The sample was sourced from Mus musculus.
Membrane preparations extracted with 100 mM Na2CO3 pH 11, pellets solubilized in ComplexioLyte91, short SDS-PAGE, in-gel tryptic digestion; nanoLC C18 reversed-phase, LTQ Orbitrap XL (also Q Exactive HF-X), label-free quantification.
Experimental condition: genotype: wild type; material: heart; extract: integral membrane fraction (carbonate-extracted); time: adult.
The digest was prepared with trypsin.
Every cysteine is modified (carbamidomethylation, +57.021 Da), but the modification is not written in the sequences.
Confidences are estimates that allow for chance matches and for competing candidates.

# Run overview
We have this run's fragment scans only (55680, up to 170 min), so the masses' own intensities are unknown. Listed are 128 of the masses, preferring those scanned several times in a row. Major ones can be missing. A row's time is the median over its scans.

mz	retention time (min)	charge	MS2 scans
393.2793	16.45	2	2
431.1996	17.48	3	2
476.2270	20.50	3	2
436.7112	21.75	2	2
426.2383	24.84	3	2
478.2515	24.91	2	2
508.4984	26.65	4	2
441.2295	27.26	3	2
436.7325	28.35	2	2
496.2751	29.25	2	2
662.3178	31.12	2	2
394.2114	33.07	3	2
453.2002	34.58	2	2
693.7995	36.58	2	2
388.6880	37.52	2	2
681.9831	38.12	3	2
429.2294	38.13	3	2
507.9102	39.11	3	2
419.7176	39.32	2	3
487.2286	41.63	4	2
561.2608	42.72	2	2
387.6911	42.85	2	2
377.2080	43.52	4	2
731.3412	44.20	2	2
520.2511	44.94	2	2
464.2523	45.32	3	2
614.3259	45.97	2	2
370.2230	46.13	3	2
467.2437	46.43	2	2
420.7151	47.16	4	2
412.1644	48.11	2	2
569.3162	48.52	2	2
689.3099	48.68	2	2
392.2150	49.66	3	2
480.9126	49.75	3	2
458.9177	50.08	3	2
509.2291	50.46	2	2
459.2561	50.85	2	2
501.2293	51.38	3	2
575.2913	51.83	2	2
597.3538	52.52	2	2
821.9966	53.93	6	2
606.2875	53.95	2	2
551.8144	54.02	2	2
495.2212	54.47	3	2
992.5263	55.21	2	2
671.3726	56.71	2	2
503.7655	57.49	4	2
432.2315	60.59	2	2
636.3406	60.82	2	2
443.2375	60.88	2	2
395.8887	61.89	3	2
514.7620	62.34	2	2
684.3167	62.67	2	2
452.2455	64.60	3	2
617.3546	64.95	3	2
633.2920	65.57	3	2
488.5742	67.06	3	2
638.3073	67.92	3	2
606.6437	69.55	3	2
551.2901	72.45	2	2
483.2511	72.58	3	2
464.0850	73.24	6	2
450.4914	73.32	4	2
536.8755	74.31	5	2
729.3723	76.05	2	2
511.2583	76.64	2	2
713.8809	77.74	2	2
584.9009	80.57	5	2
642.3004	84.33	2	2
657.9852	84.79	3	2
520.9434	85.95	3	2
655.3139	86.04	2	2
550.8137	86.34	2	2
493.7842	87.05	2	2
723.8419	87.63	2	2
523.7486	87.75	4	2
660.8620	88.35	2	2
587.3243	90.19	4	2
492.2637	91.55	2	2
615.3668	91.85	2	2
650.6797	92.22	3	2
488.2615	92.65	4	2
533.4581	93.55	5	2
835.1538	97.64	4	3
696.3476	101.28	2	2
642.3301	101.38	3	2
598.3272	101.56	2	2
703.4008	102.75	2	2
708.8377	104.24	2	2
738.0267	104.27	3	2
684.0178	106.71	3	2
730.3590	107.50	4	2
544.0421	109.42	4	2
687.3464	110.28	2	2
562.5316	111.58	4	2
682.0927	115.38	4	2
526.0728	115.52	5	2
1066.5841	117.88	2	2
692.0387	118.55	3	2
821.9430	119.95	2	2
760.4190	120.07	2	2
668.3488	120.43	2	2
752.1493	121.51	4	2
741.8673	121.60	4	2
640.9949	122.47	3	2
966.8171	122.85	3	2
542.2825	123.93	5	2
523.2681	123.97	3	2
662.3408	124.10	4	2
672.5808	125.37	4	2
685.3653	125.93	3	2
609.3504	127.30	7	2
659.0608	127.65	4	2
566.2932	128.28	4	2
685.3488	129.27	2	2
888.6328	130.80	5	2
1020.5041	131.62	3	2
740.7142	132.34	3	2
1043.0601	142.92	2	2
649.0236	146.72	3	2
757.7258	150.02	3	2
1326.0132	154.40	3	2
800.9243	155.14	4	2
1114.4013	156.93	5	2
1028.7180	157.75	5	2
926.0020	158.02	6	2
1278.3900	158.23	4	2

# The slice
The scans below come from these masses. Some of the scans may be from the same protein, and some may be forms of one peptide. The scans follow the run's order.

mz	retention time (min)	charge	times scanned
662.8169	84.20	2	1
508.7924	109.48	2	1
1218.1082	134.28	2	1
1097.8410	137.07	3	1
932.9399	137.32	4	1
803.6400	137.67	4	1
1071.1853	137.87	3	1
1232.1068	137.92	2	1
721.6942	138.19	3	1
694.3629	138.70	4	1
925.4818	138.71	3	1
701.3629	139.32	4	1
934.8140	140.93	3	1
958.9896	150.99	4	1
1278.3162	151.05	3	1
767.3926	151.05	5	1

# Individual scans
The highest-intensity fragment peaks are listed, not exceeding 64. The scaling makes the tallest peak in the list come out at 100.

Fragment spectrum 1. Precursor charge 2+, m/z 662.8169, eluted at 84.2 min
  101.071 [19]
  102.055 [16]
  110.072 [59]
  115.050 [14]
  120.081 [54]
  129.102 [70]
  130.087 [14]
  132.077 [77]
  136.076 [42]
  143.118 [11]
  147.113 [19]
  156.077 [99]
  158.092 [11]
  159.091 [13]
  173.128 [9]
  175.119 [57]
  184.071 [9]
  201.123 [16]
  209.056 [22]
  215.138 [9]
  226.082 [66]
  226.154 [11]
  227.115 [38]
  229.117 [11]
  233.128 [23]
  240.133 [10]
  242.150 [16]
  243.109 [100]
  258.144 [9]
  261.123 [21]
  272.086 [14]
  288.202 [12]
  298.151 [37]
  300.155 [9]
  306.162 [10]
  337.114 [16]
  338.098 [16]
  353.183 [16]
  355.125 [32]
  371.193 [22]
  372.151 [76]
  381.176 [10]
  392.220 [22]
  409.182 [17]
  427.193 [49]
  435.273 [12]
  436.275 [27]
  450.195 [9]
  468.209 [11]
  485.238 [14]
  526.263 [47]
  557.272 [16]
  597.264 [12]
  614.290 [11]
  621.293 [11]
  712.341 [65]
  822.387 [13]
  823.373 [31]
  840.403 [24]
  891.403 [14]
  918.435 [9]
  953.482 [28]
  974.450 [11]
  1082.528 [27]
Sequence: NQELQWVEAAH
Est. probability: 99%
Peak assignments:
  101.071 [19] = immonium Q
  102.055 [16] = immonium E
  110.072 [59] = immonium H
  115.050 [14] = ?
  120.081 [54] = ?
  129.102 [70] = ?
  130.087 [14] = ?
  132.077 [77] = ?
  136.076 [42] = ?
  143.118 [11] = ?
  147.113 [19] = ?
  156.077 [99] = y1+
  158.092 [11] = ?
  159.091 [13] = immonium W
  173.128 [9] = ?
  175.119 [57] = ?
  184.071 [9] = ?
  201.123 [16] = internal-VE-CO
  209.056 [22] = ?
  215.138 [9] = ?
  226.082 [66] = b2-NH3+
  226.154 [11] = ?
  227.115 [38] = y2+
  229.117 [11] = internal-VE
  233.128 [23] = ?
  240.133 [10] = ?
  242.150 [16] = internal-LQ
  243.109 [100] = b2+
  258.144 [9] = ?
  261.123 [21] = ?
  272.086 [14] = ?
  288.202 [12] = ?
  298.151 [37] = y3+
  300.155 [9] = internal-VEA
  306.162 [10] = ?
  337.114 [16] = ?
  338.098 [16] = ?
  353.183 [16] = internal-QEL-H2O
  355.125 [32] = b3-NH3+
  371.193 [22] = internal-QEL
  372.151 [76] = b3+
  381.176 [10] = ?
  392.220 [22] = ?
  409.182 [17] = y4-H2O+
  427.193 [49] = y4+
  435.273 [12] = ?
  436.275 [27] = ?
  450.195 [9] = ?
  468.209 [11] = b4-NH3+
  485.238 [14] = b4+
  526.263 [47] = y5+
  557.272 [16] = internal-ELQW
  597.264 [12] = ?
  614.290 [11] = ?
  621.293 [11] = ?
  712.341 [65] = y6+
  822.387 [13] = y7-H2O+
  823.373 [31] = y7-NH3+
  840.403 [24] = y7+
  891.403 [14] = ?
  918.435 [9] = ?
  953.482 [28] = y8+
  974.450 [11] = ?
  1082.528 [27] = y9+

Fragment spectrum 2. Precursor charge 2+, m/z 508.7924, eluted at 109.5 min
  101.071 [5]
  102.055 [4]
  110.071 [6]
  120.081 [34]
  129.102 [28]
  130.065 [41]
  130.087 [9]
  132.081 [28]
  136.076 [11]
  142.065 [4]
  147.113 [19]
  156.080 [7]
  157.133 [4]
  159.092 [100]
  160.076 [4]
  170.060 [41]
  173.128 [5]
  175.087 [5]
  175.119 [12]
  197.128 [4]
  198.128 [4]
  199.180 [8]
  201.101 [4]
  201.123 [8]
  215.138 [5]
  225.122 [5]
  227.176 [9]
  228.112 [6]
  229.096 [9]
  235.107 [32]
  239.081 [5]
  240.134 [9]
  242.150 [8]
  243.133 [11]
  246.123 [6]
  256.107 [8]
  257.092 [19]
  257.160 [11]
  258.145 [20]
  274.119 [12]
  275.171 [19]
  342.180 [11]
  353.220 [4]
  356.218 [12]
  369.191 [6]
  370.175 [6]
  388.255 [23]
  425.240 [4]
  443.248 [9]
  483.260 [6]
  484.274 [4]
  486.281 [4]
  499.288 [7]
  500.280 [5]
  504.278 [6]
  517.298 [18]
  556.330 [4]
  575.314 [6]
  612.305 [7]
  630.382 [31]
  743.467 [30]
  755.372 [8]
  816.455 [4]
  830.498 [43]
Sequence: WSLLELQK
Est. probability: 99%
Peak assignments:
  101.071 [5] = immonium Q
  102.055 [4] = immonium E
  110.071 [6] = ?
  120.081 [34] = ?
  129.102 [28] = y1-H2O+
  130.065 [41] = ?
  130.087 [9] = y1-NH3+
  132.081 [28] = ?
  136.076 [11] = ?
  142.065 [4] = ?
  147.113 [19] = y1+
  156.080 [7] = ?
  157.133 [4] = ?
  159.092 [100] = immonium W
  160.076 [4] = ?
  170.060 [41] = ?
  173.128 [5] = internal-SL-CO
  175.087 [5] = ?
  175.119 [12] = ?
  197.128 [4] = ?
  198.128 [4] = ?
  199.180 [8] = internal-LL-CO
  201.101 [4] = ?
  201.123 [8] = internal-SL
  215.138 [5] = internal-LE-CO
  225.122 [5] = internal-LE-H2O
  227.176 [9] = internal-LL
  228.112 [6] = ?
  229.096 [9] = ?
  235.107 [32] = ?
  239.081 [5] = ?
  240.134 [9] = ?
  242.150 [8] = internal-LQ
  243.133 [11] = internal-LE
  246.123 [6] = a2+
  256.107 [8] = b2-H2O+
  257.092 [19] = ?
  257.160 [11] = y2-H2O+
  258.145 [20] = y2-NH3+
  274.119 [12] = b2+
  275.171 [19] = y2+
  342.180 [11] = ?
  353.220 [4] = ?
  356.218 [12] = internal-LLE
  369.191 [6] = b3-H2O+
  370.175 [6] = ?
  388.255 [23] = y3+
  425.240 [4] = ?
  443.248 [9] = internal-SLLE
  483.260 [6] = ?
  484.274 [4] = internal-LELQ
  486.281 [4] = ?
  499.288 [7] = y4-H2O+
  500.280 [5] = ?
  504.278 [6] = ?
  517.298 [18] = y4+
  556.330 [4] = ?
  575.314 [6] = ?
  612.305 [7] = ?
  630.382 [31] = y5+
  743.467 [30] = y6+
  755.372 [8] = ?
  816.455 [4] = ?
  830.498 [43] = y7+

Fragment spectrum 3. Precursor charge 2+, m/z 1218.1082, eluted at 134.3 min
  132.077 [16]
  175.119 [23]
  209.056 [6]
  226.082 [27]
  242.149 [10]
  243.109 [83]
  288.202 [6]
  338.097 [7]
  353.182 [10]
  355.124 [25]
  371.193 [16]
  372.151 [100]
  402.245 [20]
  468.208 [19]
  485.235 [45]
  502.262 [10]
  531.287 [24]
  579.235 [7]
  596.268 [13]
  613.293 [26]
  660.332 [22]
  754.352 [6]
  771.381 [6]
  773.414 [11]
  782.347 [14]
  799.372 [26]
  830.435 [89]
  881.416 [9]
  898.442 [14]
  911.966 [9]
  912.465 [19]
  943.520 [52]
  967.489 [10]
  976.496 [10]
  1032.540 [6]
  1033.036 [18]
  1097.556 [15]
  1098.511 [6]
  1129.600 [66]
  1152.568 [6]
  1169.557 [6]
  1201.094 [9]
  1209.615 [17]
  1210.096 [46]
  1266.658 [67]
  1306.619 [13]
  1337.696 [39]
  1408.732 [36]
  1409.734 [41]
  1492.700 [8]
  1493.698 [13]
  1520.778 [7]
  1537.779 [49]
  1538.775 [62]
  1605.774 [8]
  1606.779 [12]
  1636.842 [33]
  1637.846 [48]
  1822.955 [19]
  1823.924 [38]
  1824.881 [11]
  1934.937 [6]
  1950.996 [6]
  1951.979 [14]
Relative to scan 1, this peptide measures about 1110.58 Da heavier. The peaks in common include that scan's b2+, b3+ and b4+. Moved by the same mass: scan 1's y1+ to 1266.658 (y10+ here), y2+ to 1337.696 (y11+ here), y3+ to 1408.732 (y12+ here), y4+ to 1537.779 (y13+ here), y5+ to 1636.842 (y14+ here).
Sequence: NQELQWVEAAHWIGLEENLR
Est. probability: 99%
Peak assignments:
  132.077 [16] = ?
  175.119 [23] = y1+
  209.056 [6] = ?
  226.082 [27] = b2-NH3+
  242.149 [10] = internal-LQ
  243.109 [83] = b2+
  288.202 [6] = y2+
  338.097 [7] = ?
  353.182 [10] = internal-QEL-H2O
  355.124 [25] = b3-NH3+
  371.193 [16] = internal-QEL
  372.151 [100] = b3+
  402.245 [20] = y3+
  468.208 [19] = b4-NH3+
  485.235 [45] = b4+
  502.262 [10] = ?
  531.287 [24] = y4+
  579.235 [7] = ?
  596.268 [13] = b5-NH3+
  613.293 [26] = b5+
  660.332 [22] = y5+
  754.352 [6] = ?
  771.381 [6] = a6+
  773.414 [11] = y6+
  782.347 [14] = b6-NH3+
  799.372 [26] = b6+
  830.435 [89] = y7+
  881.416 [9] = b7-NH3+
  898.442 [14] = b7+
  911.966 [9] = y15++
  912.465 [19] = y15++ iso1
  943.520 [52] = y8+
  967.489 [10] = y16-NH3++
  976.496 [10] = ?
  1032.540 [6] = y17++
  1033.036 [18] = ?
  1097.556 [15] = ?
  1098.511 [6] = b9+
  1129.600 [66] = y9+
  1152.568 [6] = y19-NH3++
  1169.557 [6] = b10+
  1201.094 [9] = ?
  1209.615 [17] = ?
  1210.096 [46] = ?
  1266.658 [67] = y10+
  1306.619 [13] = b11+
  1337.696 [39] = y11+
  1408.732 [36] = y12+
  1409.734 [41] = y12+ iso1
  1492.700 [8] = b12+
  1493.698 [13] = b12+ iso1
  1520.778 [7] = ?
  1537.779 [49] = y13+
  1538.775 [62] = y13+ iso1
  1605.774 [8] = b13+
  1606.779 [12] = b13+ iso1
  1636.842 [33] = y14+
  1637.846 [48] = y14+ iso1
  1822.955 [19] = ?
  1823.924 [38] = ?
  1824.881 [11] = ?
  1934.937 [6] = ?
  1950.996 [6] = y16+
  1951.979 [14] = ?

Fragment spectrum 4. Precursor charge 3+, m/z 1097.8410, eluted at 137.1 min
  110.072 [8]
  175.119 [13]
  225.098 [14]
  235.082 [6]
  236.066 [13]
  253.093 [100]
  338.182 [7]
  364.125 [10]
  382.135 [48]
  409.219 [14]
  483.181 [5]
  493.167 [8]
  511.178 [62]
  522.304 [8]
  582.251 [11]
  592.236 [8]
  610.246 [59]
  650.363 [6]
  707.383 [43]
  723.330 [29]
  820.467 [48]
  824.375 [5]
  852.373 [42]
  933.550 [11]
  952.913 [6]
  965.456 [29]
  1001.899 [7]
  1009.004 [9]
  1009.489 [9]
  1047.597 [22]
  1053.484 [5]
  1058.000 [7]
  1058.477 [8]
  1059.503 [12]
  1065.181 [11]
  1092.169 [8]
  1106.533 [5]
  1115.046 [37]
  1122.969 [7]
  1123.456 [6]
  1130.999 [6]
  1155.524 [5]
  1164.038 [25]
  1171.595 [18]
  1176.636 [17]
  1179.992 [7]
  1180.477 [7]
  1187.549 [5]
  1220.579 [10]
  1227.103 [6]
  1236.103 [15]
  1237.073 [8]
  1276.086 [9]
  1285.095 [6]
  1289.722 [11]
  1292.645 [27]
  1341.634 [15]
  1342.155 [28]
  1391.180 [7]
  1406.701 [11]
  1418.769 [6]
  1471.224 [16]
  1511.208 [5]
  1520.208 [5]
Sequence: DHEEVLEIPDRDS(+79.97)EEELENIIGQIAYR
Est. probability: 95%
Peak assignments:
  110.072 [8] = immonium H
  175.119 [13] = y1+
  225.098 [14] = a2+
  235.082 [6] = b2-H2O+
  236.066 [13] = ?
  253.093 [100] = b2+
  338.182 [7] = y2+
  364.125 [10] = b3-H2O+
  382.135 [48] = b3+
  409.219 [14] = y3+
  483.181 [5] = a4+
  493.167 [8] = b4-H2O+
  511.178 [62] = b4+
  522.304 [8] = y4+
  582.251 [11] = a5+
  592.236 [8] = b5-H2O+
  610.246 [59] = b5+
  650.363 [6] = y5+
  707.383 [43] = y6+
  723.330 [29] = b6+
  820.467 [48] = y7+
  824.375 [5] = a7+
  852.373 [42] = b7+
  933.550 [11] = y8+
  952.913 [6] = b16-H3PO4++
  965.456 [29] = b8+
  1001.899 [7] = b16++
  1009.004 [9] = y17-H3PO4++
  1009.489 [9] = ?
  1047.597 [22] = y9+
  1053.484 [5] = ?
  1058.000 [7] = y17++
  1058.477 [8] = ?
  1059.503 [12] = y26+++
  1065.181 [11] = precursor-H3PO4+++
  1092.169 [8] = precursor-NH3+++
  1106.533 [5] = ?
  1115.046 [37] = y19-H3PO4++
  1122.969 [7] = b18++
  1123.456 [6] = ?
  1130.999 [6] = b19-H3PO4++
  1155.524 [5] = y19-NH3++
  1164.038 [25] = y19++
  1171.595 [18] = ?
  1176.636 [17] = y10+
  1179.992 [7] = b19++
  1180.477 [7] = ?
  1187.549 [5] = ?
  1220.579 [10] = y20++
  1227.103 [6] = ?
  1236.103 [15] = y21-H3PO4++
  1237.073 [8] = ?
  1276.086 [9] = y21-H2O++
  1285.095 [6] = y21++
  1289.722 [11] = y11+
  1292.645 [27] = y22-H3PO4++
  1341.634 [15] = y22++
  1342.155 [28] = ?
  1391.180 [7] = y23++
  1406.701 [11] = y24-H3PO4++
  1418.769 [6] = y12+
  1471.224 [16] = y25-H3PO4++
  1511.208 [5] = y25-H2O++
  1520.208 [5] = y25++

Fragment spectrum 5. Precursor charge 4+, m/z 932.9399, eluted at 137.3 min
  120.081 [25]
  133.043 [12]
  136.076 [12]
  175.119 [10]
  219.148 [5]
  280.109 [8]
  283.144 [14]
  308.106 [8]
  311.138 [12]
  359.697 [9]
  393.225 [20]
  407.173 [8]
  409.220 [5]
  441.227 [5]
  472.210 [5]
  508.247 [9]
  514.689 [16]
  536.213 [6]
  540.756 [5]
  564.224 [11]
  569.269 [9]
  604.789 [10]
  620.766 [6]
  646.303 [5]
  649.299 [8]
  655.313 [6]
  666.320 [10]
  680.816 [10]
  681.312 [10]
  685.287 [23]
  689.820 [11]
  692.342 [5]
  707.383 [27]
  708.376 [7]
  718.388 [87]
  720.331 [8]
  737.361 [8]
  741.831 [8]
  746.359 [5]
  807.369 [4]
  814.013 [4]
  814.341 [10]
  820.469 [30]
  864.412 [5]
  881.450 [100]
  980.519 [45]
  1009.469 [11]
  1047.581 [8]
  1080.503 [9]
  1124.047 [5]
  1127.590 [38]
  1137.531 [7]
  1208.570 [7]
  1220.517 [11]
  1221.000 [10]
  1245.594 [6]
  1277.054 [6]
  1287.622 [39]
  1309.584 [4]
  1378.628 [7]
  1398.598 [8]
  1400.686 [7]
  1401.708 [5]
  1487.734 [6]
Compared with scan 4, the neutral mass is about 437.23 Da heavier. Shared peaks include that scan's y1+, y3+, y6+ and y7+. Shifted by that mass, divided by the ion's charge: that scan's b16++ to 1220.517 (b20++ here), b19++ to 1398.598 (b23++ here).
Sequence: (+42.01)-GDM(+15.99)RDHEEVLEIPDRDSEEELENIIGQIAYR
Est. probability: 90%
Peak assignments:
  120.081 [25] = ?
  133.043 [12] = ?
  136.076 [12] = immonium Y
  175.119 [10] = y1+
  219.148 [5] = ?
  280.109 [8] = ?
  283.144 [14] = ?
  308.106 [8] = ?
  311.138 [12] = ?
  359.697 [9] = ?
  393.225 [20] = ?
  407.173 [8] = ?
  409.220 [5] = y3+
  441.227 [5] = ?
  472.210 [5] = ?
  508.247 [9] = ?
  514.689 [16] = b8++
  536.213 [6] = ?
  540.756 [5] = ?
  564.224 [11] = b9++
  569.269 [9] = ?
  604.789 [10] = ?
  620.766 [6] = b10++
  646.303 [5] = ?
  649.299 [8] = ?
  655.313 [6] = ?
  666.320 [10] = ?
  680.816 [10] = ?
  681.312 [10] = ?
  685.287 [23] = b11++
  689.820 [11] = ?
  692.342 [5] = ?
  707.383 [27] = y6+
  708.376 [7] = ?
  718.388 [87] = ?
  720.331 [8] = ?
  737.361 [8] = ?
  741.831 [8] = b12++
  746.359 [5] = ?
  807.369 [4] = ?
  814.013 [4] = b20+++
  814.341 [10] = b20+++ iso1
  820.469 [30] = y7+
  864.412 [5] = ?
  881.450 [100] = ?
  980.519 [45] = ?
  1009.469 [11] = ?
  1047.581 [8] = ?
  1080.503 [9] = ?
  1124.047 [5] = y19++
  1127.590 [38] = ?
  1137.531 [7] = ?
  1208.570 [7] = ?
  1220.517 [11] = b20++
  1221.000 [10] = ?
  1245.594 [6] = ?
  1277.054 [6] = b21++
  1287.622 [39] = ?
  1309.584 [4] = ?
  1378.628 [7] = ?
  1398.598 [8] = b23++
  1400.686 [7] = ?
  1401.708 [5] = ?
  1487.734 [6] = ?
Probably mixed in: YFAGNLASGGAAGATSLCFVYPLDFAR/3 at m/z 932.79, with 311.138 (b2+), 393.225 (y3+), 508.247 (y4+), 666.320 (b6+), 718.388 (y6+), 737.361 (b7+), 881.450 (y7+), 980.519 (y8+), 1009.469 (b11+), 1127.590 (y9+), 1137.531 (b13+), 1208.570 (b14+), 1287.622 (y10+), 1487.734 (y12+)

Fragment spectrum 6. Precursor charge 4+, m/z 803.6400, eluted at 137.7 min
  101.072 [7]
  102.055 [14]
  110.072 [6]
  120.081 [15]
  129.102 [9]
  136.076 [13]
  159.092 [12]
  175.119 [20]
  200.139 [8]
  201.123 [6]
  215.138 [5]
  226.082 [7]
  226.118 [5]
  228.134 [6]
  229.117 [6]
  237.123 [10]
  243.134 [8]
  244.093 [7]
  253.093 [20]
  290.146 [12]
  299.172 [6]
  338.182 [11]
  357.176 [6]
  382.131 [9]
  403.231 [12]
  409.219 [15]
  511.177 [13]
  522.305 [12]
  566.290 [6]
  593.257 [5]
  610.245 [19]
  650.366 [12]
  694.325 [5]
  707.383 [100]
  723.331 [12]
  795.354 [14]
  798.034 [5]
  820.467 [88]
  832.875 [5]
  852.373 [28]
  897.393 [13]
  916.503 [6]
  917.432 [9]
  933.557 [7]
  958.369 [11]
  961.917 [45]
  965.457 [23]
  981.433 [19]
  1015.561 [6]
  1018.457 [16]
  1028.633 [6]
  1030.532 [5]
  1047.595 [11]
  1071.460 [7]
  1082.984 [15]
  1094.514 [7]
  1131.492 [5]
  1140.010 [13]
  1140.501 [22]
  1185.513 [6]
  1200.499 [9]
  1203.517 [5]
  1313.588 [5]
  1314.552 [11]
Against scan 4, the neutral mass is about 79.97 Da lighter. Shared peaks include that scan's y2+, y3+, y4+, y5+, y6+, y7+, y8+ and y9+. Moved by the same mass, divided by the ion's charge: that scan's b16++ to 961.917, b18++ to 1082.984, b19++ to 1140.010.
Sequence: DHEEVLEIPDRDSEEELENIIGQIAYR
Est. probability: 99%
Peak assignments:
  101.072 [7] = immonium Q
  102.055 [14] = immonium E
  110.072 [6] = immonium H
  120.081 [15] = ?
  129.102 [9] = ?
  136.076 [13] = immonium Y
  159.092 [12] = ?
  175.119 [20] = y1+
  200.139 [8] = internal-NI-CO
  201.123 [6] = internal-EV-CO
  215.138 [5] = internal-LE-CO
  226.082 [7] = internal-EN-H2O
  226.118 [5] = ?
  228.134 [6] = internal-NI
  229.117 [6] = internal-EV
  237.123 [10] = ?
  243.134 [8] = internal-LE
  244.093 [7] = internal-EN
  253.093 [20] = b2+
  290.146 [12] = ?
  299.172 [6] = internal-IGQ
  338.182 [11] = y2+
  357.176 [6] = internal-LEN
  382.131 [9] = b3+
  403.231 [12] = ?
  409.219 [15] = y3+
  511.177 [13] = b4+
  522.305 [12] = y4+
  566.290 [6] = ?
  593.257 [5] = ?
  610.245 [19] = b5+
  650.366 [12] = y5+
  694.325 [5] = ?
  707.383 [100] = y6+
  723.331 [12] = b6+
  795.354 [14] = ?
  798.034 [5] = b20+++
  820.467 [88] = y7+
  832.875 [5] = b14++
  852.373 [28] = b7+
  897.393 [13] = b15++
  916.503 [6] = ?
  917.432 [9] = ?
  933.557 [7] = y8+
  958.369 [11] = ?
  961.917 [45] = b16++
  965.457 [23] = b8+
  981.433 [19] = ?
  1015.561 [6] = ?
  1018.457 [16] = b17++
  1028.633 [6] = ?
  1030.532 [5] = ?
  1047.595 [11] = y9+
  1071.460 [7] = ?
  1082.984 [15] = b18++
  1094.514 [7] = ?
  1131.492 [5] = b19-NH3++
  1140.010 [13] = b19++
  1140.501 [22] = ?
  1185.513 [6] = ?
  1200.499 [9] = ?
  1203.517 [5] = ?
  1313.588 [5] = ?
  1314.552 [11] = ?

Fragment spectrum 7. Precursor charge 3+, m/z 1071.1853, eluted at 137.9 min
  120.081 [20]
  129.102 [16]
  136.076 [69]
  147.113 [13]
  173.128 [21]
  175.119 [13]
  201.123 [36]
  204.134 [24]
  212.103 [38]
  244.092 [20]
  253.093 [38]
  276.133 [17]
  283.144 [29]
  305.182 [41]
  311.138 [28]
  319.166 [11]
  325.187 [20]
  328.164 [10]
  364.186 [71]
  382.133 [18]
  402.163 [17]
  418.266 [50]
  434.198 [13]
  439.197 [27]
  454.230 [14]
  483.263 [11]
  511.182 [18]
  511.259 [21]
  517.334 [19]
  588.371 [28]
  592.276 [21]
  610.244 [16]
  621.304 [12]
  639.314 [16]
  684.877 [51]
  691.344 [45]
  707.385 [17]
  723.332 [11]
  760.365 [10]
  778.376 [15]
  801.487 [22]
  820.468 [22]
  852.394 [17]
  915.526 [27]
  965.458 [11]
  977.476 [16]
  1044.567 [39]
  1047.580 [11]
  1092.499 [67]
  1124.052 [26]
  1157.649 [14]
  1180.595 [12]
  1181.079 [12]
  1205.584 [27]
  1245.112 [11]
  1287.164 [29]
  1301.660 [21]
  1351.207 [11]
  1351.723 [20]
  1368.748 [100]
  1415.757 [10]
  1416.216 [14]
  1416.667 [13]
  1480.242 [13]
The same neutral mass as scan 6, in a different charge state and at about the same time. Recurring here: scan 6's b4+, b5+, b6+, b8+, y1+, y6+, y7+ and y9+.
Sequence: DHEEVLEIPDRDSEEELENIIGQIAYR
Est. probability: 90%
Peak assignments:
  120.081 [20] = ?
  129.102 [16] = ?
  136.076 [69] = immonium Y
  147.113 [13] = ?
  173.128 [21] = ?
  175.119 [13] = y1+
  201.123 [36] = ?
  204.134 [24] = ?
  212.103 [38] = ?
  244.092 [20] = ?
  253.093 [38] = b2+
  276.133 [17] = ?
  283.144 [29] = ?
  305.182 [41] = ?
  311.138 [28] = ?
  319.166 [11] = ?
  325.187 [20] = ?
  328.164 [10] = ?
  364.186 [71] = ?
  382.133 [18] = b3+
  402.163 [17] = ?
  418.266 [50] = ?
  434.198 [13] = ?
  439.197 [27] = ?
  454.230 [14] = ?
  483.263 [11] = ?
  511.182 [18] = b4+
  511.259 [21] = ?
  517.334 [19] = ?
  588.371 [28] = ?
  592.276 [21] = ?
  610.244 [16] = b5+
  621.304 [12] = ?
  639.314 [16] = ?
  684.877 [51] = ?
  691.344 [45] = ?
  707.385 [17] = y6+
  723.332 [11] = b6+
  760.365 [10] = ?
  778.376 [15] = ?
  801.487 [22] = ?
  820.468 [22] = y7+
  852.394 [17] = ?
  915.526 [27] = ?
  965.458 [11] = b8+
  977.476 [16] = ?
  1044.567 [39] = ?
  1047.580 [11] = y9+
  1092.499 [67] = ?
  1124.052 [26] = y19++
  1157.649 [14] = ?
  1180.595 [12] = y20++
  1181.079 [12] = ?
  1205.584 [27] = ?
  1245.112 [11] = y21++
  1287.164 [29] = ?
  1301.660 [21] = y22++
  1351.207 [11] = y23++
  1351.723 [20] = ?
  1368.748 [100] = ?
  1415.757 [10] = ?
  1416.216 [14] = ?
  1416.667 [13] = ?
  1480.242 [13] = y25++

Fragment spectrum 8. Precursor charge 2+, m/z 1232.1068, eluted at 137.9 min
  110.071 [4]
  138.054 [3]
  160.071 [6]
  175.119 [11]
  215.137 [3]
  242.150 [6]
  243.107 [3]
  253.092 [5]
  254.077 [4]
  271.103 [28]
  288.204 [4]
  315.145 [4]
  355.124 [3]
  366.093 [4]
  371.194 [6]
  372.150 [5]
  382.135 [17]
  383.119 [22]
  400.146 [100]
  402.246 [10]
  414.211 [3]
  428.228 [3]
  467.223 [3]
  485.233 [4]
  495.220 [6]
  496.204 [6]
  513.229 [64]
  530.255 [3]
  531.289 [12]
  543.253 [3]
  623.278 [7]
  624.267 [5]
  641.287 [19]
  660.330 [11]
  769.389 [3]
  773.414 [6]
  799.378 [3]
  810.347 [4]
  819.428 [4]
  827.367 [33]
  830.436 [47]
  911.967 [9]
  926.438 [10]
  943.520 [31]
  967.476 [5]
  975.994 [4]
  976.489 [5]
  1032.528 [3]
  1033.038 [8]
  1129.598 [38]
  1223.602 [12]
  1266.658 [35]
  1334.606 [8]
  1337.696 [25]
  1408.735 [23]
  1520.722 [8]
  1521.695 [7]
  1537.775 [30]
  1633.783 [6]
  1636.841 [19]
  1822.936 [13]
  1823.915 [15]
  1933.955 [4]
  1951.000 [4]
Against scan 3, this peptide measures about 28.00 Da heavier. The peaks in common include that scan's y9+, y10+, y11+, y12+, y13+, y14+, y15++ and y17++. Moved by the same mass: that scan's b2+ to 271.103, b3+ to 400.146, b4+ to 513.229, b5+ to 641.287, b6+ to 827.367.
Sequence: (+27.99)-NQELQWVEAAHWIGLEENLR
Est. probability: 55%
Peak assignments:
  110.071 [4] = immonium H
  138.054 [3] = ?
  160.071 [6] = ?
  175.119 [11] = y1+
  215.137 [3] = ?
  242.150 [6] = internal-LQ
  243.107 [3] = a2+
  253.092 [5] = b2-H2O+
  254.077 [4] = b2-NH3+
  271.103 [28] = b2+
  288.204 [4] = y2+
  315.145 [4] = internal-QW
  355.124 [3] = ?
  366.093 [4] = ?
  371.194 [6] = internal-QEL
  372.150 [5] = a3+
  382.135 [17] = b3-H2O+
  383.119 [22] = b3-NH3+
  400.146 [100] = b3+
  402.246 [10] = y3+
  414.211 [3] = internal-QWV
  428.228 [3] = internal-LQW
  467.223 [3] = ?
  485.233 [4] = a4+
  495.220 [6] = b4-H2O+
  496.204 [6] = b4-NH3+
  513.229 [64] = b4+
  530.255 [3] = ?
  531.289 [12] = y4+
  543.253 [3] = internal-QWVE
  623.278 [7] = b5-H2O+
  624.267 [5] = b5-NH3+
  641.287 [19] = b5+
  660.330 [11] = y5+
  769.389 [3] = y13++
  773.414 [6] = y6+
  799.378 [3] = ?
  810.347 [4] = b6-NH3+
  819.428 [4] = ?
  827.367 [33] = b6+
  830.436 [47] = y7+
  911.967 [9] = y15++
  926.438 [10] = b7+
  943.520 [31] = y8+
  967.476 [5] = y16-NH3++
  975.994 [4] = y16++
  976.489 [5] = y16++ iso1
  1032.528 [3] = y17++
  1033.038 [8] = ?
  1129.598 [38] = y9+
  1223.602 [12] = precursor-NH3++
  1266.658 [35] = y10+
  1334.606 [8] = b11+
  1337.696 [25] = y11+
  1408.735 [23] = y12+
  1520.722 [8] = ?
  1521.695 [7] = ?
  1537.775 [30] = y13+
  1633.783 [6] = b13+
  1636.841 [19] = y14+
  1822.936 [13] = y15+
  1823.915 [15] = ?
  1933.955 [4] = y16-NH3+
  1951.000 [4] = ?

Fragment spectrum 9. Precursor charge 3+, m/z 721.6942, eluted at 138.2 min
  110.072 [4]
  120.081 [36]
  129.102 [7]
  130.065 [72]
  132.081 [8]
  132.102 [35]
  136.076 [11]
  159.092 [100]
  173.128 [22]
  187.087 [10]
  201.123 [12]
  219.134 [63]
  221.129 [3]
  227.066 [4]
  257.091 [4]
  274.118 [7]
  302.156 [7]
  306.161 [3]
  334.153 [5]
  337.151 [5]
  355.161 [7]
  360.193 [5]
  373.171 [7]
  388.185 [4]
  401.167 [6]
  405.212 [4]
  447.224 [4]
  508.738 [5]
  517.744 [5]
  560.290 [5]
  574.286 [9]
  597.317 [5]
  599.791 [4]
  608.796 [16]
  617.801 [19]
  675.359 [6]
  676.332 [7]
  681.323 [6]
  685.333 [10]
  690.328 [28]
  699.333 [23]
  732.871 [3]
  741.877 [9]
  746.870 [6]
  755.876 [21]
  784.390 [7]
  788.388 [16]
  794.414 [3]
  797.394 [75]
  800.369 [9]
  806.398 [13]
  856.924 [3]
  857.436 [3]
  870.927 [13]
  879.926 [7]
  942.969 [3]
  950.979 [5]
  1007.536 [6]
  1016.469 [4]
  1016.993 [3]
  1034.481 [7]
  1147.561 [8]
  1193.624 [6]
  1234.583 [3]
Sequence: EDGVWGRPHLSYLTFWSL
Est. probability: 99%
Peak assignments:
  110.072 [4] = immonium H
  120.081 [36] = immonium F
  129.102 [7] = ?
  130.065 [72] = ?
  132.081 [8] = ?
  132.102 [35] = y1+
  136.076 [11] = immonium Y
  159.092 [100] = immonium W
  173.128 [22] = ?
  187.087 [10] = ?
  201.123 [12] = y2-H2O+
  219.134 [63] = y2+
  221.129 [3] = ?
  227.066 [4] = b2-H2O+
  257.091 [4] = ?
  274.118 [7] = internal-WS
  302.156 [7] = ?
  306.161 [3] = internal-FW-CO
  334.153 [5] = internal-FW
  337.151 [5] = ?
  355.161 [7] = ?
  360.193 [5] = ?
  373.171 [7] = a4+
  388.185 [4] = ?
  401.167 [6] = b4+
  405.212 [4] = y3+
  447.224 [4] = ?
  508.738 [5] = b9-H2O++
  517.744 [5] = b9++
  560.290 [5] = ?
  574.286 [9] = b10++
  597.317 [5] = ?
  599.791 [4] = ?
  608.796 [16] = b11-H2O++
  617.801 [19] = b11++
  675.359 [6] = ?
  676.332 [7] = ?
  681.323 [6] = ?
  685.333 [10] = ?
  690.328 [28] = b12-H2O++
  699.333 [23] = b12++
  732.871 [3] = ?
  741.877 [9] = ?
  746.870 [6] = b13-H2O++
  755.876 [21] = b13++
  784.390 [7] = ?
  788.388 [16] = ?
  794.414 [3] = ?
  797.394 [75] = b14-H2O++
  800.369 [9] = b7+
  806.398 [13] = b14++
  856.924 [3] = ?
  857.436 [3] = ?
  870.927 [13] = b15-H2O++
  879.926 [7] = b15++
  942.969 [3] = ?
  950.979 [5] = ?
  1007.536 [6] = ?
  1016.469 [4] = ?
  1016.993 [3] = ?
  1034.481 [7] = b9+
  1147.561 [8] = b10+
  1193.624 [6] = ?
  1234.583 [3] = ?

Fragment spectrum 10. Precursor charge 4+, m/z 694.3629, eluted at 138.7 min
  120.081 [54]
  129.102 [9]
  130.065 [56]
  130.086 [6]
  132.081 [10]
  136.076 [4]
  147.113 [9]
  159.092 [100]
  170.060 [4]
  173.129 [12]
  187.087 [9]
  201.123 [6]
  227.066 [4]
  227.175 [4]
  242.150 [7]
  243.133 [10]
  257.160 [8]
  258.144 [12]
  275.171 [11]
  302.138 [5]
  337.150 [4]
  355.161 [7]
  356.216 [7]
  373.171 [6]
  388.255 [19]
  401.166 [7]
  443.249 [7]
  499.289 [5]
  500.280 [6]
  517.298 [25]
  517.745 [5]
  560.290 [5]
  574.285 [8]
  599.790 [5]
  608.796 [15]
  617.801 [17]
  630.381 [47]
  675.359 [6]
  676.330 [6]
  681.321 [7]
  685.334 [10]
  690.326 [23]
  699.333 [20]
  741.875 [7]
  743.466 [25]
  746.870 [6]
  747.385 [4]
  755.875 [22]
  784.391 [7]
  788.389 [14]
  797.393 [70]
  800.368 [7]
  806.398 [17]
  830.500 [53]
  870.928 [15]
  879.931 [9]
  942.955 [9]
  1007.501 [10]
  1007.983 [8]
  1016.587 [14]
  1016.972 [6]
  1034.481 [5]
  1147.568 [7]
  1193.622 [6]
Relative to scan 9, the neutral mass is about 611.36 Da heavier. The peaks in common include that scan's b9++, b10+, b10++, b11++, b12++, b13++, b14++ and b15++. Moved by the same mass: scan 9's y1+ to 743.466 (y6+ here), y2+ to 830.500 (y7+ here).
Sequence: EDGVWGRPHLSYLTFWSLLELQK
Est. probability: 99%
Peak assignments:
  120.081 [54] = immonium F
  129.102 [9] = y1-H2O+
  130.065 [56] = ?
  130.086 [6] = y1-NH3+
  132.081 [10] = ?
  136.076 [4] = immonium Y
  147.113 [9] = y1+
  159.092 [100] = immonium W
  170.060 [4] = ?
  173.129 [12] = internal-LS-CO
  187.087 [9] = ?
  201.123 [6] = internal-LS
  227.066 [4] = b2-H2O+
  227.175 [4] = internal-LL
  242.150 [7] = internal-LQ
  243.133 [10] = internal-LE
  257.160 [8] = y2-H2O+
  258.144 [12] = y2-NH3+
  275.171 [11] = y2+
  302.138 [5] = ?
  337.150 [4] = ?
  355.161 [7] = ?
  356.216 [7] = internal-LLE
  373.171 [6] = a4+
  388.255 [19] = y3+
  401.166 [7] = b4+
  443.249 [7] = internal-SLLE
  499.289 [5] = y4-H2O+
  500.280 [6] = ?
  517.298 [25] = y4+
  517.745 [5] = b9++
  560.290 [5] = ?
  574.285 [8] = b10++
  599.790 [5] = ?
  608.796 [15] = b11-H2O++
  617.801 [17] = b11++
  630.381 [47] = y5+
  675.359 [6] = ?
  676.330 [6] = ?
  681.321 [7] = ?
  685.334 [10] = ?
  690.326 [23] = b12-H2O++
  699.333 [20] = b12++
  741.875 [7] = ?
  743.466 [25] = y6+
  746.870 [6] = b13-H2O++
  747.385 [4] = ?
  755.875 [22] = b13++
  784.391 [7] = ?
  788.389 [14] = ?
  797.393 [70] = b14-H2O++
  800.368 [7] = b7+
  806.398 [17] = b14++
  830.500 [53] = y7+
  870.928 [15] = b15-H2O++
  879.931 [9] = b15++
  942.955 [9] = ?
  1007.501 [10] = ?
  1007.983 [8] = b17-NH3++
  1016.587 [14] = ?
  1016.972 [6] = ?
  1034.481 [5] = b9+
  1147.568 [7] = b10+
  1193.622 [6] = ?

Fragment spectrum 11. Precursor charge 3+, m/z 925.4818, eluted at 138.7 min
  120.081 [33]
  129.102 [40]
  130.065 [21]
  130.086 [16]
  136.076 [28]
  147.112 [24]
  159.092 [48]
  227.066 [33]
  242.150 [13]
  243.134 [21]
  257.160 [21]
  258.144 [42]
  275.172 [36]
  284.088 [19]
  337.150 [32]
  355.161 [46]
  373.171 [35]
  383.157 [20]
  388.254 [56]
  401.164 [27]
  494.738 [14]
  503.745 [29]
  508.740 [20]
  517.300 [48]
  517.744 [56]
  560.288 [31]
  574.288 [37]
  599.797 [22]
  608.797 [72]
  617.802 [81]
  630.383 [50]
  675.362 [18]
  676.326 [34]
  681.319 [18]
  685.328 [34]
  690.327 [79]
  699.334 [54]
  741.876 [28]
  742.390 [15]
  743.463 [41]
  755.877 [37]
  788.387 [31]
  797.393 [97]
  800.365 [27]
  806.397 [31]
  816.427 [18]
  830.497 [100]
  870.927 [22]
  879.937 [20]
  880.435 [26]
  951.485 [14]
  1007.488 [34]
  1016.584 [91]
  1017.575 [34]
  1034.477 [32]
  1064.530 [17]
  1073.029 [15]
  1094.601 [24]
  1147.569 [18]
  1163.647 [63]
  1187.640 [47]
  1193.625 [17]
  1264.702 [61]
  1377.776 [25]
The same neutral mass as scan 10, at another charge and at about the same time. The peaks in common include scan 10's b15++, y1+, y2+, y3+, y4+, y5+, y6+ and y7+.
Sequence: EDGVWGRPHLSYLTFWSLLELQK
Est. probability: 99%
Peak assignments:
  120.081 [33] = immonium F
  129.102 [40] = y1-H2O+
  130.065 [21] = ?
  130.086 [16] = y1-NH3+
  136.076 [28] = immonium Y
  147.112 [24] = y1+
  159.092 [48] = immonium W
  227.066 [33] = b2-H2O+
  242.150 [13] = internal-LQ
  243.134 [21] = internal-LE
  257.160 [21] = y2-H2O+
  258.144 [42] = y2-NH3+
  275.172 [36] = y2+
  284.088 [19] = b3-H2O+
  337.150 [32] = ?
  355.161 [46] = ?
  373.171 [35] = a4+
  383.157 [20] = b4-H2O+
  388.254 [56] = y3+
  401.164 [27] = b4+
  494.738 [14] = ?
  503.745 [29] = ?
  508.740 [20] = b9-H2O++
  517.300 [48] = y4+
  517.744 [56] = b9++
  560.288 [31] = ?
  574.288 [37] = b10++
  599.797 [22] = ?
  608.797 [72] = b11-H2O++
  617.802 [81] = b11++
  630.383 [50] = y5+
  675.362 [18] = ?
  676.326 [34] = ?
  681.319 [18] = ?
  685.328 [34] = ?
  690.327 [79] = b12-H2O++
  699.334 [54] = b12++
  741.876 [28] = ?
  742.390 [15] = ?
  743.463 [41] = y6+
  755.877 [37] = b13++
  788.387 [31] = ?
  797.393 [97] = b14-H2O++
  800.365 [27] = b7+
  806.397 [31] = b14++
  816.427 [18] = ?
  830.497 [100] = y7+
  870.927 [22] = b15-H2O++
  879.937 [20] = b15++
  880.435 [26] = b15++ iso1
  951.485 [14] = ?
  1007.488 [34] = b17-H2O++
  1016.584 [91] = y8+
  1017.575 [34] = ?
  1034.477 [32] = b9+
  1064.530 [17] = b18-NH3++
  1073.029 [15] = b18++
  1094.601 [24] = y18++
  1147.569 [18] = b10+
  1163.647 [63] = y9+
  1187.640 [47] = y19++
  1193.625 [17] = ?
  1264.702 [61] = y10+
  1377.776 [25] = y11+

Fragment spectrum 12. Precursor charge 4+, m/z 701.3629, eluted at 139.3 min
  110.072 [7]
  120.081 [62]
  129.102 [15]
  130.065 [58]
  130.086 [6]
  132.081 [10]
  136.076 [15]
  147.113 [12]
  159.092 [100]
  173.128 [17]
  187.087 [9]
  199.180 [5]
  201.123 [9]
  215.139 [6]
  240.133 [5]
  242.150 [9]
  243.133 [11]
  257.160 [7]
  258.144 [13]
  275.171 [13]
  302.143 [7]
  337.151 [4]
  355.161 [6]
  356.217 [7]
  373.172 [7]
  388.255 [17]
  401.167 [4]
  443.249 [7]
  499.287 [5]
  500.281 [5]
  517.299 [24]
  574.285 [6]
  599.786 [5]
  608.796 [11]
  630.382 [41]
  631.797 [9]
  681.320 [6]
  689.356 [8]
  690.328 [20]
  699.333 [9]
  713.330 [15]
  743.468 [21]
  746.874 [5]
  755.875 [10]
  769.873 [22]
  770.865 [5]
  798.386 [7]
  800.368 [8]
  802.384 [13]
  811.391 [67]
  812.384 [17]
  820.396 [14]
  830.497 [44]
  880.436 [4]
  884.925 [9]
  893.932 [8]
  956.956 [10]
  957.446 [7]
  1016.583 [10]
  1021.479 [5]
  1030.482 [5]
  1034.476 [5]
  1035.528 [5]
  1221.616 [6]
Against scan 11, the neutral mass is about 28.00 Da heavier. Shared peaks include that scan's y1+, y2+, y3+, y4+, y5+, y6+, y7+ and y8+. Moved by the same mass, divided by the ion's charge: scan 11's b11++ to 631.797, b12++ to 713.330, b13++ to 769.873, b14++ to 820.396, b15++ to 893.932.
Sequence: EDGVWGRPHLS(+27.99)YLTFWSLLELQK
Est. probability: 85%
Peak assignments:
  110.072 [7] = immonium H
  120.081 [62] = immonium F
  129.102 [15] = y1-H2O+
  130.065 [58] = ?
  130.086 [6] = y1-NH3+
  132.081 [10] = ?
  136.076 [15] = immonium Y
  147.113 [12] = y1+
  159.092 [100] = immonium W
  173.128 [17] = internal-SL-CO
  187.087 [9] = ?
  199.180 [5] = ?
  201.123 [9] = internal-SL
  215.139 [6] = internal-LT
  240.133 [5] = ?
  242.150 [9] = internal-LQ
  243.133 [11] = internal-LE
  257.160 [7] = y2-H2O+
  258.144 [13] = y2-NH3+
  275.171 [13] = y2+
  302.143 [7] = ?
  337.151 [4] = ?
  355.161 [6] = ?
  356.217 [7] = internal-LLE
  373.172 [7] = a4+
  388.255 [17] = y3+
  401.167 [4] = b4+
  443.249 [7] = internal-SLLE
  499.287 [5] = y4-H2O+
  500.281 [5] = ?
  517.299 [24] = y4+
  574.285 [6] = b10++
  599.786 [5] = ?
  608.796 [11] = ?
  630.382 [41] = y5+
  631.797 [9] = b11++
  681.320 [6] = ?
  689.356 [8] = ?
  690.328 [20] = ?
  699.333 [9] = ?
  713.330 [15] = b12++
  743.468 [21] = y6+
  746.874 [5] = ?
  755.875 [10] = ?
  769.873 [22] = b13++
  770.865 [5] = ?
  798.386 [7] = ?
  800.368 [8] = b7+
  802.384 [13] = ?
  811.391 [67] = b14-H2O++
  812.384 [17] = ?
  820.396 [14] = b14++
  830.497 [44] = y7+
  880.436 [4] = ?
  884.925 [9] = b15-H2O++
  893.932 [8] = b15++
  956.956 [10] = ?
  957.446 [7] = ?
  1016.583 [10] = y8+
  1021.479 [5] = b17-H2O++
  1030.482 [5] = b17++
  1034.476 [5] = b9+
  1035.528 [5] = ?
  1221.616 [6] = ?

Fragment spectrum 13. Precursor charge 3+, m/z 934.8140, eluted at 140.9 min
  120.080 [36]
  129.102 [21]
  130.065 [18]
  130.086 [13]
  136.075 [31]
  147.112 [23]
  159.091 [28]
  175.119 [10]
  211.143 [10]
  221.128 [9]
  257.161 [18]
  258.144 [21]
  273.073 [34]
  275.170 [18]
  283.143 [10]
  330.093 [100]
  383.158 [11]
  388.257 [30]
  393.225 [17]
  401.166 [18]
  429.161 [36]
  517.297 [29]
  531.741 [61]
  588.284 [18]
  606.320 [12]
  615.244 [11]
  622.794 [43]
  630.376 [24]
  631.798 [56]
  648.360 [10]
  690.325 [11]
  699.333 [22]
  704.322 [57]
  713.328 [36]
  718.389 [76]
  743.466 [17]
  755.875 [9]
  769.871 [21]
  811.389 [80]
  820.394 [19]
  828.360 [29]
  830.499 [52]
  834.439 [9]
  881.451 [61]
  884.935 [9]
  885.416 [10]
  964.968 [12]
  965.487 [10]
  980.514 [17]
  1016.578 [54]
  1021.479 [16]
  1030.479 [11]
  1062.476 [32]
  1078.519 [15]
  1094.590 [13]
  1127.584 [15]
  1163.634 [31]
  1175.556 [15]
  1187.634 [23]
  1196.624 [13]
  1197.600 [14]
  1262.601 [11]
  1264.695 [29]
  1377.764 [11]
Same neutral mass as scan 12, at another charge, but 2 min later. A modification may sit on another residue here, which would move the fragments between the two sites. Recurring here: scan 12's y1+, y2+, y3+, y4+, y5+, y6+, y7+ and y8+.
Sequence: (+27.99)-EDGVWGRPHLSYLTFWSLLELQK
Est. probability: 90%
Peak assignments:
  120.080 [36] = immonium F
  129.102 [21] = y1-H2O+
  130.065 [18] = ?
  130.086 [13] = y1-NH3+
  136.075 [31] = immonium Y
  147.112 [23] = y1+
  159.091 [28] = immonium W
  175.119 [10] = ?
  211.143 [10] = ?
  221.128 [9] = ?
  257.161 [18] = y2-H2O+
  258.144 [21] = y2-NH3+
  273.073 [34] = b2+
  275.170 [18] = y2+
  283.143 [10] = ?
  330.093 [100] = b3+
  383.158 [11] = ?
  388.257 [30] = y3+
  393.225 [17] = ?
  401.166 [18] = a4+
  429.161 [36] = b4+
  517.297 [29] = y4+
  531.741 [61] = b9++
  588.284 [18] = b10++
  606.320 [12] = ?
  615.244 [11] = b5+
  622.794 [43] = b11-H2O++
  630.376 [24] = y5+
  631.798 [56] = b11++
  648.360 [10] = ?
  690.325 [11] = ?
  699.333 [22] = ?
  704.322 [57] = b12-H2O++
  713.328 [36] = b12++
  718.389 [76] = ?
  743.466 [17] = y6+
  755.875 [9] = ?
  769.871 [21] = b13++
  811.389 [80] = b14-H2O++
  820.394 [19] = b14++
  828.360 [29] = b7+
  830.499 [52] = y7+
  834.439 [9] = ?
  881.451 [61] = ?
  884.935 [9] = b15-H2O++
  885.416 [10] = b15-NH3++
  964.968 [12] = ?
  965.487 [10] = ?
  980.514 [17] = ?
  1016.578 [54] = y8+
  1021.479 [16] = b17-H2O++
  1030.479 [11] = b17++
  1062.476 [32] = b9+
  1078.519 [15] = b18-NH3++
  1094.590 [13] = y18++
  1127.584 [15] = ?
  1163.634 [31] = y9+
  1175.556 [15] = b10+
  1187.634 [23] = y19++
  1196.624 [13] = ?
  1197.600 [14] = ?
  1262.601 [11] = b11+
  1264.695 [29] = y10+
  1377.764 [11] = y11+

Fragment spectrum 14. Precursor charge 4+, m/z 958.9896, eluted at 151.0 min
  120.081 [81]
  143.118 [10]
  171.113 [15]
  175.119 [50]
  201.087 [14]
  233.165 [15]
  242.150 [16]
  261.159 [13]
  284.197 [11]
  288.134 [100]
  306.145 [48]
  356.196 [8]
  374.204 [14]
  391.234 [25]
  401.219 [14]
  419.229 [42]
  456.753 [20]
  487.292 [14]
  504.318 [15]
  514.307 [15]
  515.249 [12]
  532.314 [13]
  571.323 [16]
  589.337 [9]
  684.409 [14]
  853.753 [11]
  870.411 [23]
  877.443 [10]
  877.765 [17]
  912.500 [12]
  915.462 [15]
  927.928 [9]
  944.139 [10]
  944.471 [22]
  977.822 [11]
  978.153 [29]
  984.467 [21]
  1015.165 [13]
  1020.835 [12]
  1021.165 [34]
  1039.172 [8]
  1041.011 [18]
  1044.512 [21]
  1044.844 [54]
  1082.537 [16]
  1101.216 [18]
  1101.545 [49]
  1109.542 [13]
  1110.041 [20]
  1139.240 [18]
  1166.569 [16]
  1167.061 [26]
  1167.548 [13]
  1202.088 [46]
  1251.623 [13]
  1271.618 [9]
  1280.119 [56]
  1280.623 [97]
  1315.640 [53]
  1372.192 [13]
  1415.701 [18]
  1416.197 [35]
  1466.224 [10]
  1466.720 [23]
Sequence: GTFLLGLAETSLAGVANHLLDCFIYEDQIRPQDR
Est. probability: 99%
Peak assignments:
  120.081 [81] = immonium F
  143.118 [10] = internal-LG-CO
  171.113 [15] = internal-LG
  175.119 [50] = y1+
  201.087 [14] = internal-AE
  233.165 [15] = internal-FL-CO
  242.150 [16] = internal-QI
  261.159 [13] = internal-FL
  284.197 [11] = internal-LLG
  288.134 [100] = b3-H2O+
  306.145 [48] = b3+
  356.196 [8] = ?
  374.204 [14] = ?
  391.234 [25] = a4+
  401.219 [14] = b4-H2O+
  419.229 [42] = b4+
  456.753 [20] = y7++
  487.292 [14] = ?
  504.318 [15] = a5+
  514.307 [15] = b5-H2O+
  515.249 [12] = ?
  532.314 [13] = b5+
  571.323 [16] = b6-H2O+
  589.337 [9] = b6+
  684.409 [14] = b7-H2O+
  853.753 [11] = y21+++
  870.411 [23] = y13++
  877.443 [10] = y22+++
  877.765 [17] = ?
  912.500 [12] = y7+
  915.462 [15] = ?
  927.928 [9] = y14++
  944.139 [10] = y24+++
  944.471 [22] = y24+++ iso1
  977.822 [11] = y25+++
  978.153 [29] = y25+++ iso1
  984.467 [21] = y15++
  1015.165 [13] = ?
  1020.835 [12] = y26+++
  1021.165 [34] = y26+++ iso1
  1039.172 [8] = ?
  1041.011 [18] = y16++
  1044.512 [21] = y27+++
  1044.844 [54] = y27+++ iso1
  1082.537 [16] = ?
  1101.216 [18] = y29+++
  1101.545 [49] = y29+++ iso1
  1109.542 [13] = y17++
  1110.041 [20] = y17++ iso1
  1139.240 [18] = b31+++
  1166.569 [16] = y18++
  1167.061 [26] = y18++ iso1
  1167.548 [13] = ?
  1202.088 [46] = y19++
  1251.623 [13] = y20++
  1271.618 [9] = y21-NH3++
  1280.119 [56] = y21++
  1280.623 [97] = y21++ iso1
  1315.640 [53] = y22++
  1372.192 [13] = y23++
  1415.701 [18] = y24++
  1416.197 [35] = y24++ iso1
  1466.224 [10] = y25++
  1466.720 [23] = y25++ iso1

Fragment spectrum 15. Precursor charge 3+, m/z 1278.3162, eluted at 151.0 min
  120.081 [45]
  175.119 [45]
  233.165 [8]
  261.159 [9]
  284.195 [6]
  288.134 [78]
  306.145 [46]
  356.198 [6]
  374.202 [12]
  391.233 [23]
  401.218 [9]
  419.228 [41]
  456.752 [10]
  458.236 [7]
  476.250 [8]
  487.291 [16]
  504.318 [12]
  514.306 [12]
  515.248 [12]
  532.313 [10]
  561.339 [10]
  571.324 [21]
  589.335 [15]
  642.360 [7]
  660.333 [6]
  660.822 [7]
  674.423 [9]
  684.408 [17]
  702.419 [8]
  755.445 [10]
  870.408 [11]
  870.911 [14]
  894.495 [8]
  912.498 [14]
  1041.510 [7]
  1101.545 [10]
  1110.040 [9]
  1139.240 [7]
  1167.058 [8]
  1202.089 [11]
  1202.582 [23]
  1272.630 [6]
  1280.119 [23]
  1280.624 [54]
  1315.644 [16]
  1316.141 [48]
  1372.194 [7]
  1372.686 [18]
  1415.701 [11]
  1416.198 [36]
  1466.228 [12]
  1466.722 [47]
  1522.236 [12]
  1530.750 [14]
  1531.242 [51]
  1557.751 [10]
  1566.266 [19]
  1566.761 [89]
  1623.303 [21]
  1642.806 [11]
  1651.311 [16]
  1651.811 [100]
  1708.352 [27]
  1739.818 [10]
Same neutral mass as scan 14, at another charge and at about the same time. Recurring here: scan 14's y7++, y13++, y19++, y21++, y22++, y23++, y24++ and y25++.
Sequence: GTFLLGLAETSLAGVANHLLDCFIYEDQIRPQDR
Est. probability: 99%
Peak assignments:
  120.081 [45] = immonium F
  175.119 [45] = y1+
  233.165 [8] = internal-FL-CO
  261.159 [9] = internal-FL
  284.195 [6] = internal-LLG
  288.134 [78] = b3-H2O+
  306.145 [46] = b3+
  356.198 [6] = ?
  374.202 [12] = ?
  391.233 [23] = a4+
  401.218 [9] = b4-H2O+
  419.228 [41] = b4+
  456.752 [10] = y7++
  458.236 [7] = ?
  476.250 [8] = ?
  487.291 [16] = ?
  504.318 [12] = a5+
  514.306 [12] = b5-H2O+
  515.248 [12] = ?
  532.313 [10] = b5+
  561.339 [10] = a6+
  571.324 [21] = b6-H2O+
  589.335 [15] = b6+
  642.360 [7] = ?
  660.333 [6] = ?
  660.822 [7] = ?
  674.423 [9] = a7+
  684.408 [17] = b7-H2O+
  702.419 [8] = b7+
  755.445 [10] = b8-H2O+
  870.408 [11] = y13++
  870.911 [14] = y13++ iso1
  894.495 [8] = y7-H2O+
  912.498 [14] = y7+
  1041.510 [7] = ?
  1101.545 [10] = ?
  1110.040 [9] = ?
  1139.240 [7] = ?
  1167.058 [8] = ?
  1202.089 [11] = y19++
  1202.582 [23] = y19++ iso1
  1272.630 [6] = precursor-NH3+++
  1280.119 [23] = y21++
  1280.624 [54] = y21++ iso1
  1315.644 [16] = y22++
  1316.141 [48] = y22++ iso1
  1372.194 [7] = y23++
  1372.686 [18] = y23++ iso1
  1415.701 [11] = y24++
  1416.198 [36] = y24++ iso1
  1466.228 [12] = y25++
  1466.722 [47] = ?
  1522.236 [12] = y26-NH3++
  1530.750 [14] = y26++
  1531.242 [51] = ?
  1557.751 [10] = y27-NH3++
  1566.266 [19] = y27++
  1566.761 [89] = ?
  1623.303 [21] = ?
  1642.806 [11] = y29-NH3++
  1651.311 [16] = y29++
  1651.811 [100] = ?
  1708.352 [27] = b31++
  1739.818 [10] = y13+

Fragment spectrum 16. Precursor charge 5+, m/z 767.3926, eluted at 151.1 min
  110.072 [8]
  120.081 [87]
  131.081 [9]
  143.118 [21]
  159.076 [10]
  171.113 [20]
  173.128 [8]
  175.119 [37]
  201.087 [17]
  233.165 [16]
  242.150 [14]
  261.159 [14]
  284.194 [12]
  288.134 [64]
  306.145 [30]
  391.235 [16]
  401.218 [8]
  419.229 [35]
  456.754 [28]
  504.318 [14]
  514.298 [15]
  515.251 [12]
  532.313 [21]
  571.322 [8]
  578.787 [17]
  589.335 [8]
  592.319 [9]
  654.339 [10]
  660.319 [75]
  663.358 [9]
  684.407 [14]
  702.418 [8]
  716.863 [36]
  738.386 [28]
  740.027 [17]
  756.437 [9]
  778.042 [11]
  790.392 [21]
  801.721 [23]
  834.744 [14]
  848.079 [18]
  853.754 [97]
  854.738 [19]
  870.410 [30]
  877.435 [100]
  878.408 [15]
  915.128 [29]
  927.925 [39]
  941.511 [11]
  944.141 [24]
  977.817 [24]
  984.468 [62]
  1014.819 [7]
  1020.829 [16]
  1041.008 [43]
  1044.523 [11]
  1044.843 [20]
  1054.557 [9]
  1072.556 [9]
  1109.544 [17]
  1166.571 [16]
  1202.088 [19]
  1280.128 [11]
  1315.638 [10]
Same neutral mass as scan 15, in a different charge state and at about the same time. Recurring here: scan 15's b6+, b7+, y1+, y7++, y13++, y19++, y21++ and y22++.
Sequence: GTFLLGLAETSLAGVANHLLDCFIYEDQIRPQDR
Est. probability: 99%
Peak assignments:
  110.072 [8] = immonium H
  120.081 [87] = immonium F
  131.081 [9] = a2+
  143.118 [21] = internal-LG-CO
  159.076 [10] = b2+
  171.113 [20] = internal-LG
  173.128 [8] = ?
  175.119 [37] = y1+
  201.087 [17] = internal-AE
  233.165 [16] = internal-FL-CO
  242.150 [14] = internal-QI
  261.159 [14] = internal-FL
  284.194 [12] = internal-LLG
  288.134 [64] = b3-H2O+
  306.145 [30] = b3+
  391.235 [16] = a4+
  401.218 [8] = b4-H2O+
  419.229 [35] = b4+
  456.754 [28] = y7++
  504.318 [14] = a5+
  514.298 [15] = b5-H2O+
  515.251 [12] = y4+
  532.313 [21] = b5+
  571.322 [8] = b6-H2O+
  578.787 [17] = y9++
  589.335 [8] = b6+
  592.319 [9] = ?
  654.339 [10] = ?
  660.319 [75] = y10++
  663.358 [9] = ?
  684.407 [14] = b7-H2O+
  702.418 [8] = b7+
  716.863 [36] = y11++
  738.386 [28] = ?
  740.027 [17] = y17+++
  756.437 [9] = ?
  778.042 [11] = y18+++
  790.392 [21] = y12++
  801.721 [23] = y19+++
  834.744 [14] = y20+++
  848.079 [18] = ?
  853.754 [97] = y21+++
  854.738 [19] = ?
  870.410 [30] = y13++
  877.435 [100] = y22+++
  878.408 [15] = ?
  915.128 [29] = y23+++
  927.925 [39] = y14++
  941.511 [11] = ?
  944.141 [24] = y24+++
  977.817 [24] = y25+++
  984.468 [62] = y15++
  1014.819 [7] = ?
  1020.829 [16] = y26+++
  1041.008 [43] = y16++
  1044.523 [11] = ?
  1044.843 [20] = ?
  1054.557 [9] = ?
  1072.556 [9] = ?
  1109.544 [17] = y17++
  1166.571 [16] = y18++
  1202.088 [19] = y19++
  1280.128 [11] = y21++
  1315.638 [10] = y22++

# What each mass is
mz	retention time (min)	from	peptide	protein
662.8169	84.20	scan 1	NQELQWVEAAH	Slc4a1
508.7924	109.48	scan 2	WSLLELQK	Slc4a1
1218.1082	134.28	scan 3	NQELQWVEAAHWIGLEENLR	Slc4a1
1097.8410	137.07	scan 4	DHEEVLEIPDRDS(+79.97)EEELENIIGQIAYR	Slc4a1
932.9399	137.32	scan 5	(+42.01)-GDM(+15.99)RDHEEVLEIPDRDSEEELENIIGQIAYR	Slc4a1
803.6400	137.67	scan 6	DHEEVLEIPDRDSEEELENIIGQIAYR	Slc4a1
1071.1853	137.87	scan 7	DHEEVLEIPDRDSEEELENIIGQIAYR	Slc4a1
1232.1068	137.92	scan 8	(+27.99)-NQELQWVEAAHWIGLEENLR (uncertain)	Slc4a1, if the peptide is right
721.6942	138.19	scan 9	EDGVWGRPHLSYLTFWSL	Slc4a1
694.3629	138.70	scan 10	EDGVWGRPHLSYLTFWSLLELQK	Slc4a1
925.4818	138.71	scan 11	EDGVWGRPHLSYLTFWSLLELQK	Slc4a1
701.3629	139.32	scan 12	EDGVWGRPHLS(+27.99)YLTFWSLLELQK	Slc4a1
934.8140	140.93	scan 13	(+27.99)-EDGVWGRPHLSYLTFWSLLELQK	Slc4a1
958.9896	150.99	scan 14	GTFLLGLAETSLAGVANHLLDCFIYEDQIRPQDR	Slc4a1
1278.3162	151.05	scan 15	GTFLLGLAETSLAGVANHLLDCFIYEDQIRPQDR	Slc4a1
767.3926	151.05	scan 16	GTFLLGLAETSLAGVANHLLDCFIYEDQIRPQDR	Slc4a1

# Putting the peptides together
- Scans 1, 2, 3, 4, 5, 6, 7, 9, 10, 11, 12, 13, 14, 15 and 16: 8 peptides of Band 3 anion transport protein (Slc4a1, P04919). These scans cover residues 2-32, 84-126 and 131-164 of its 929 residues. Scan 8 may belong here too.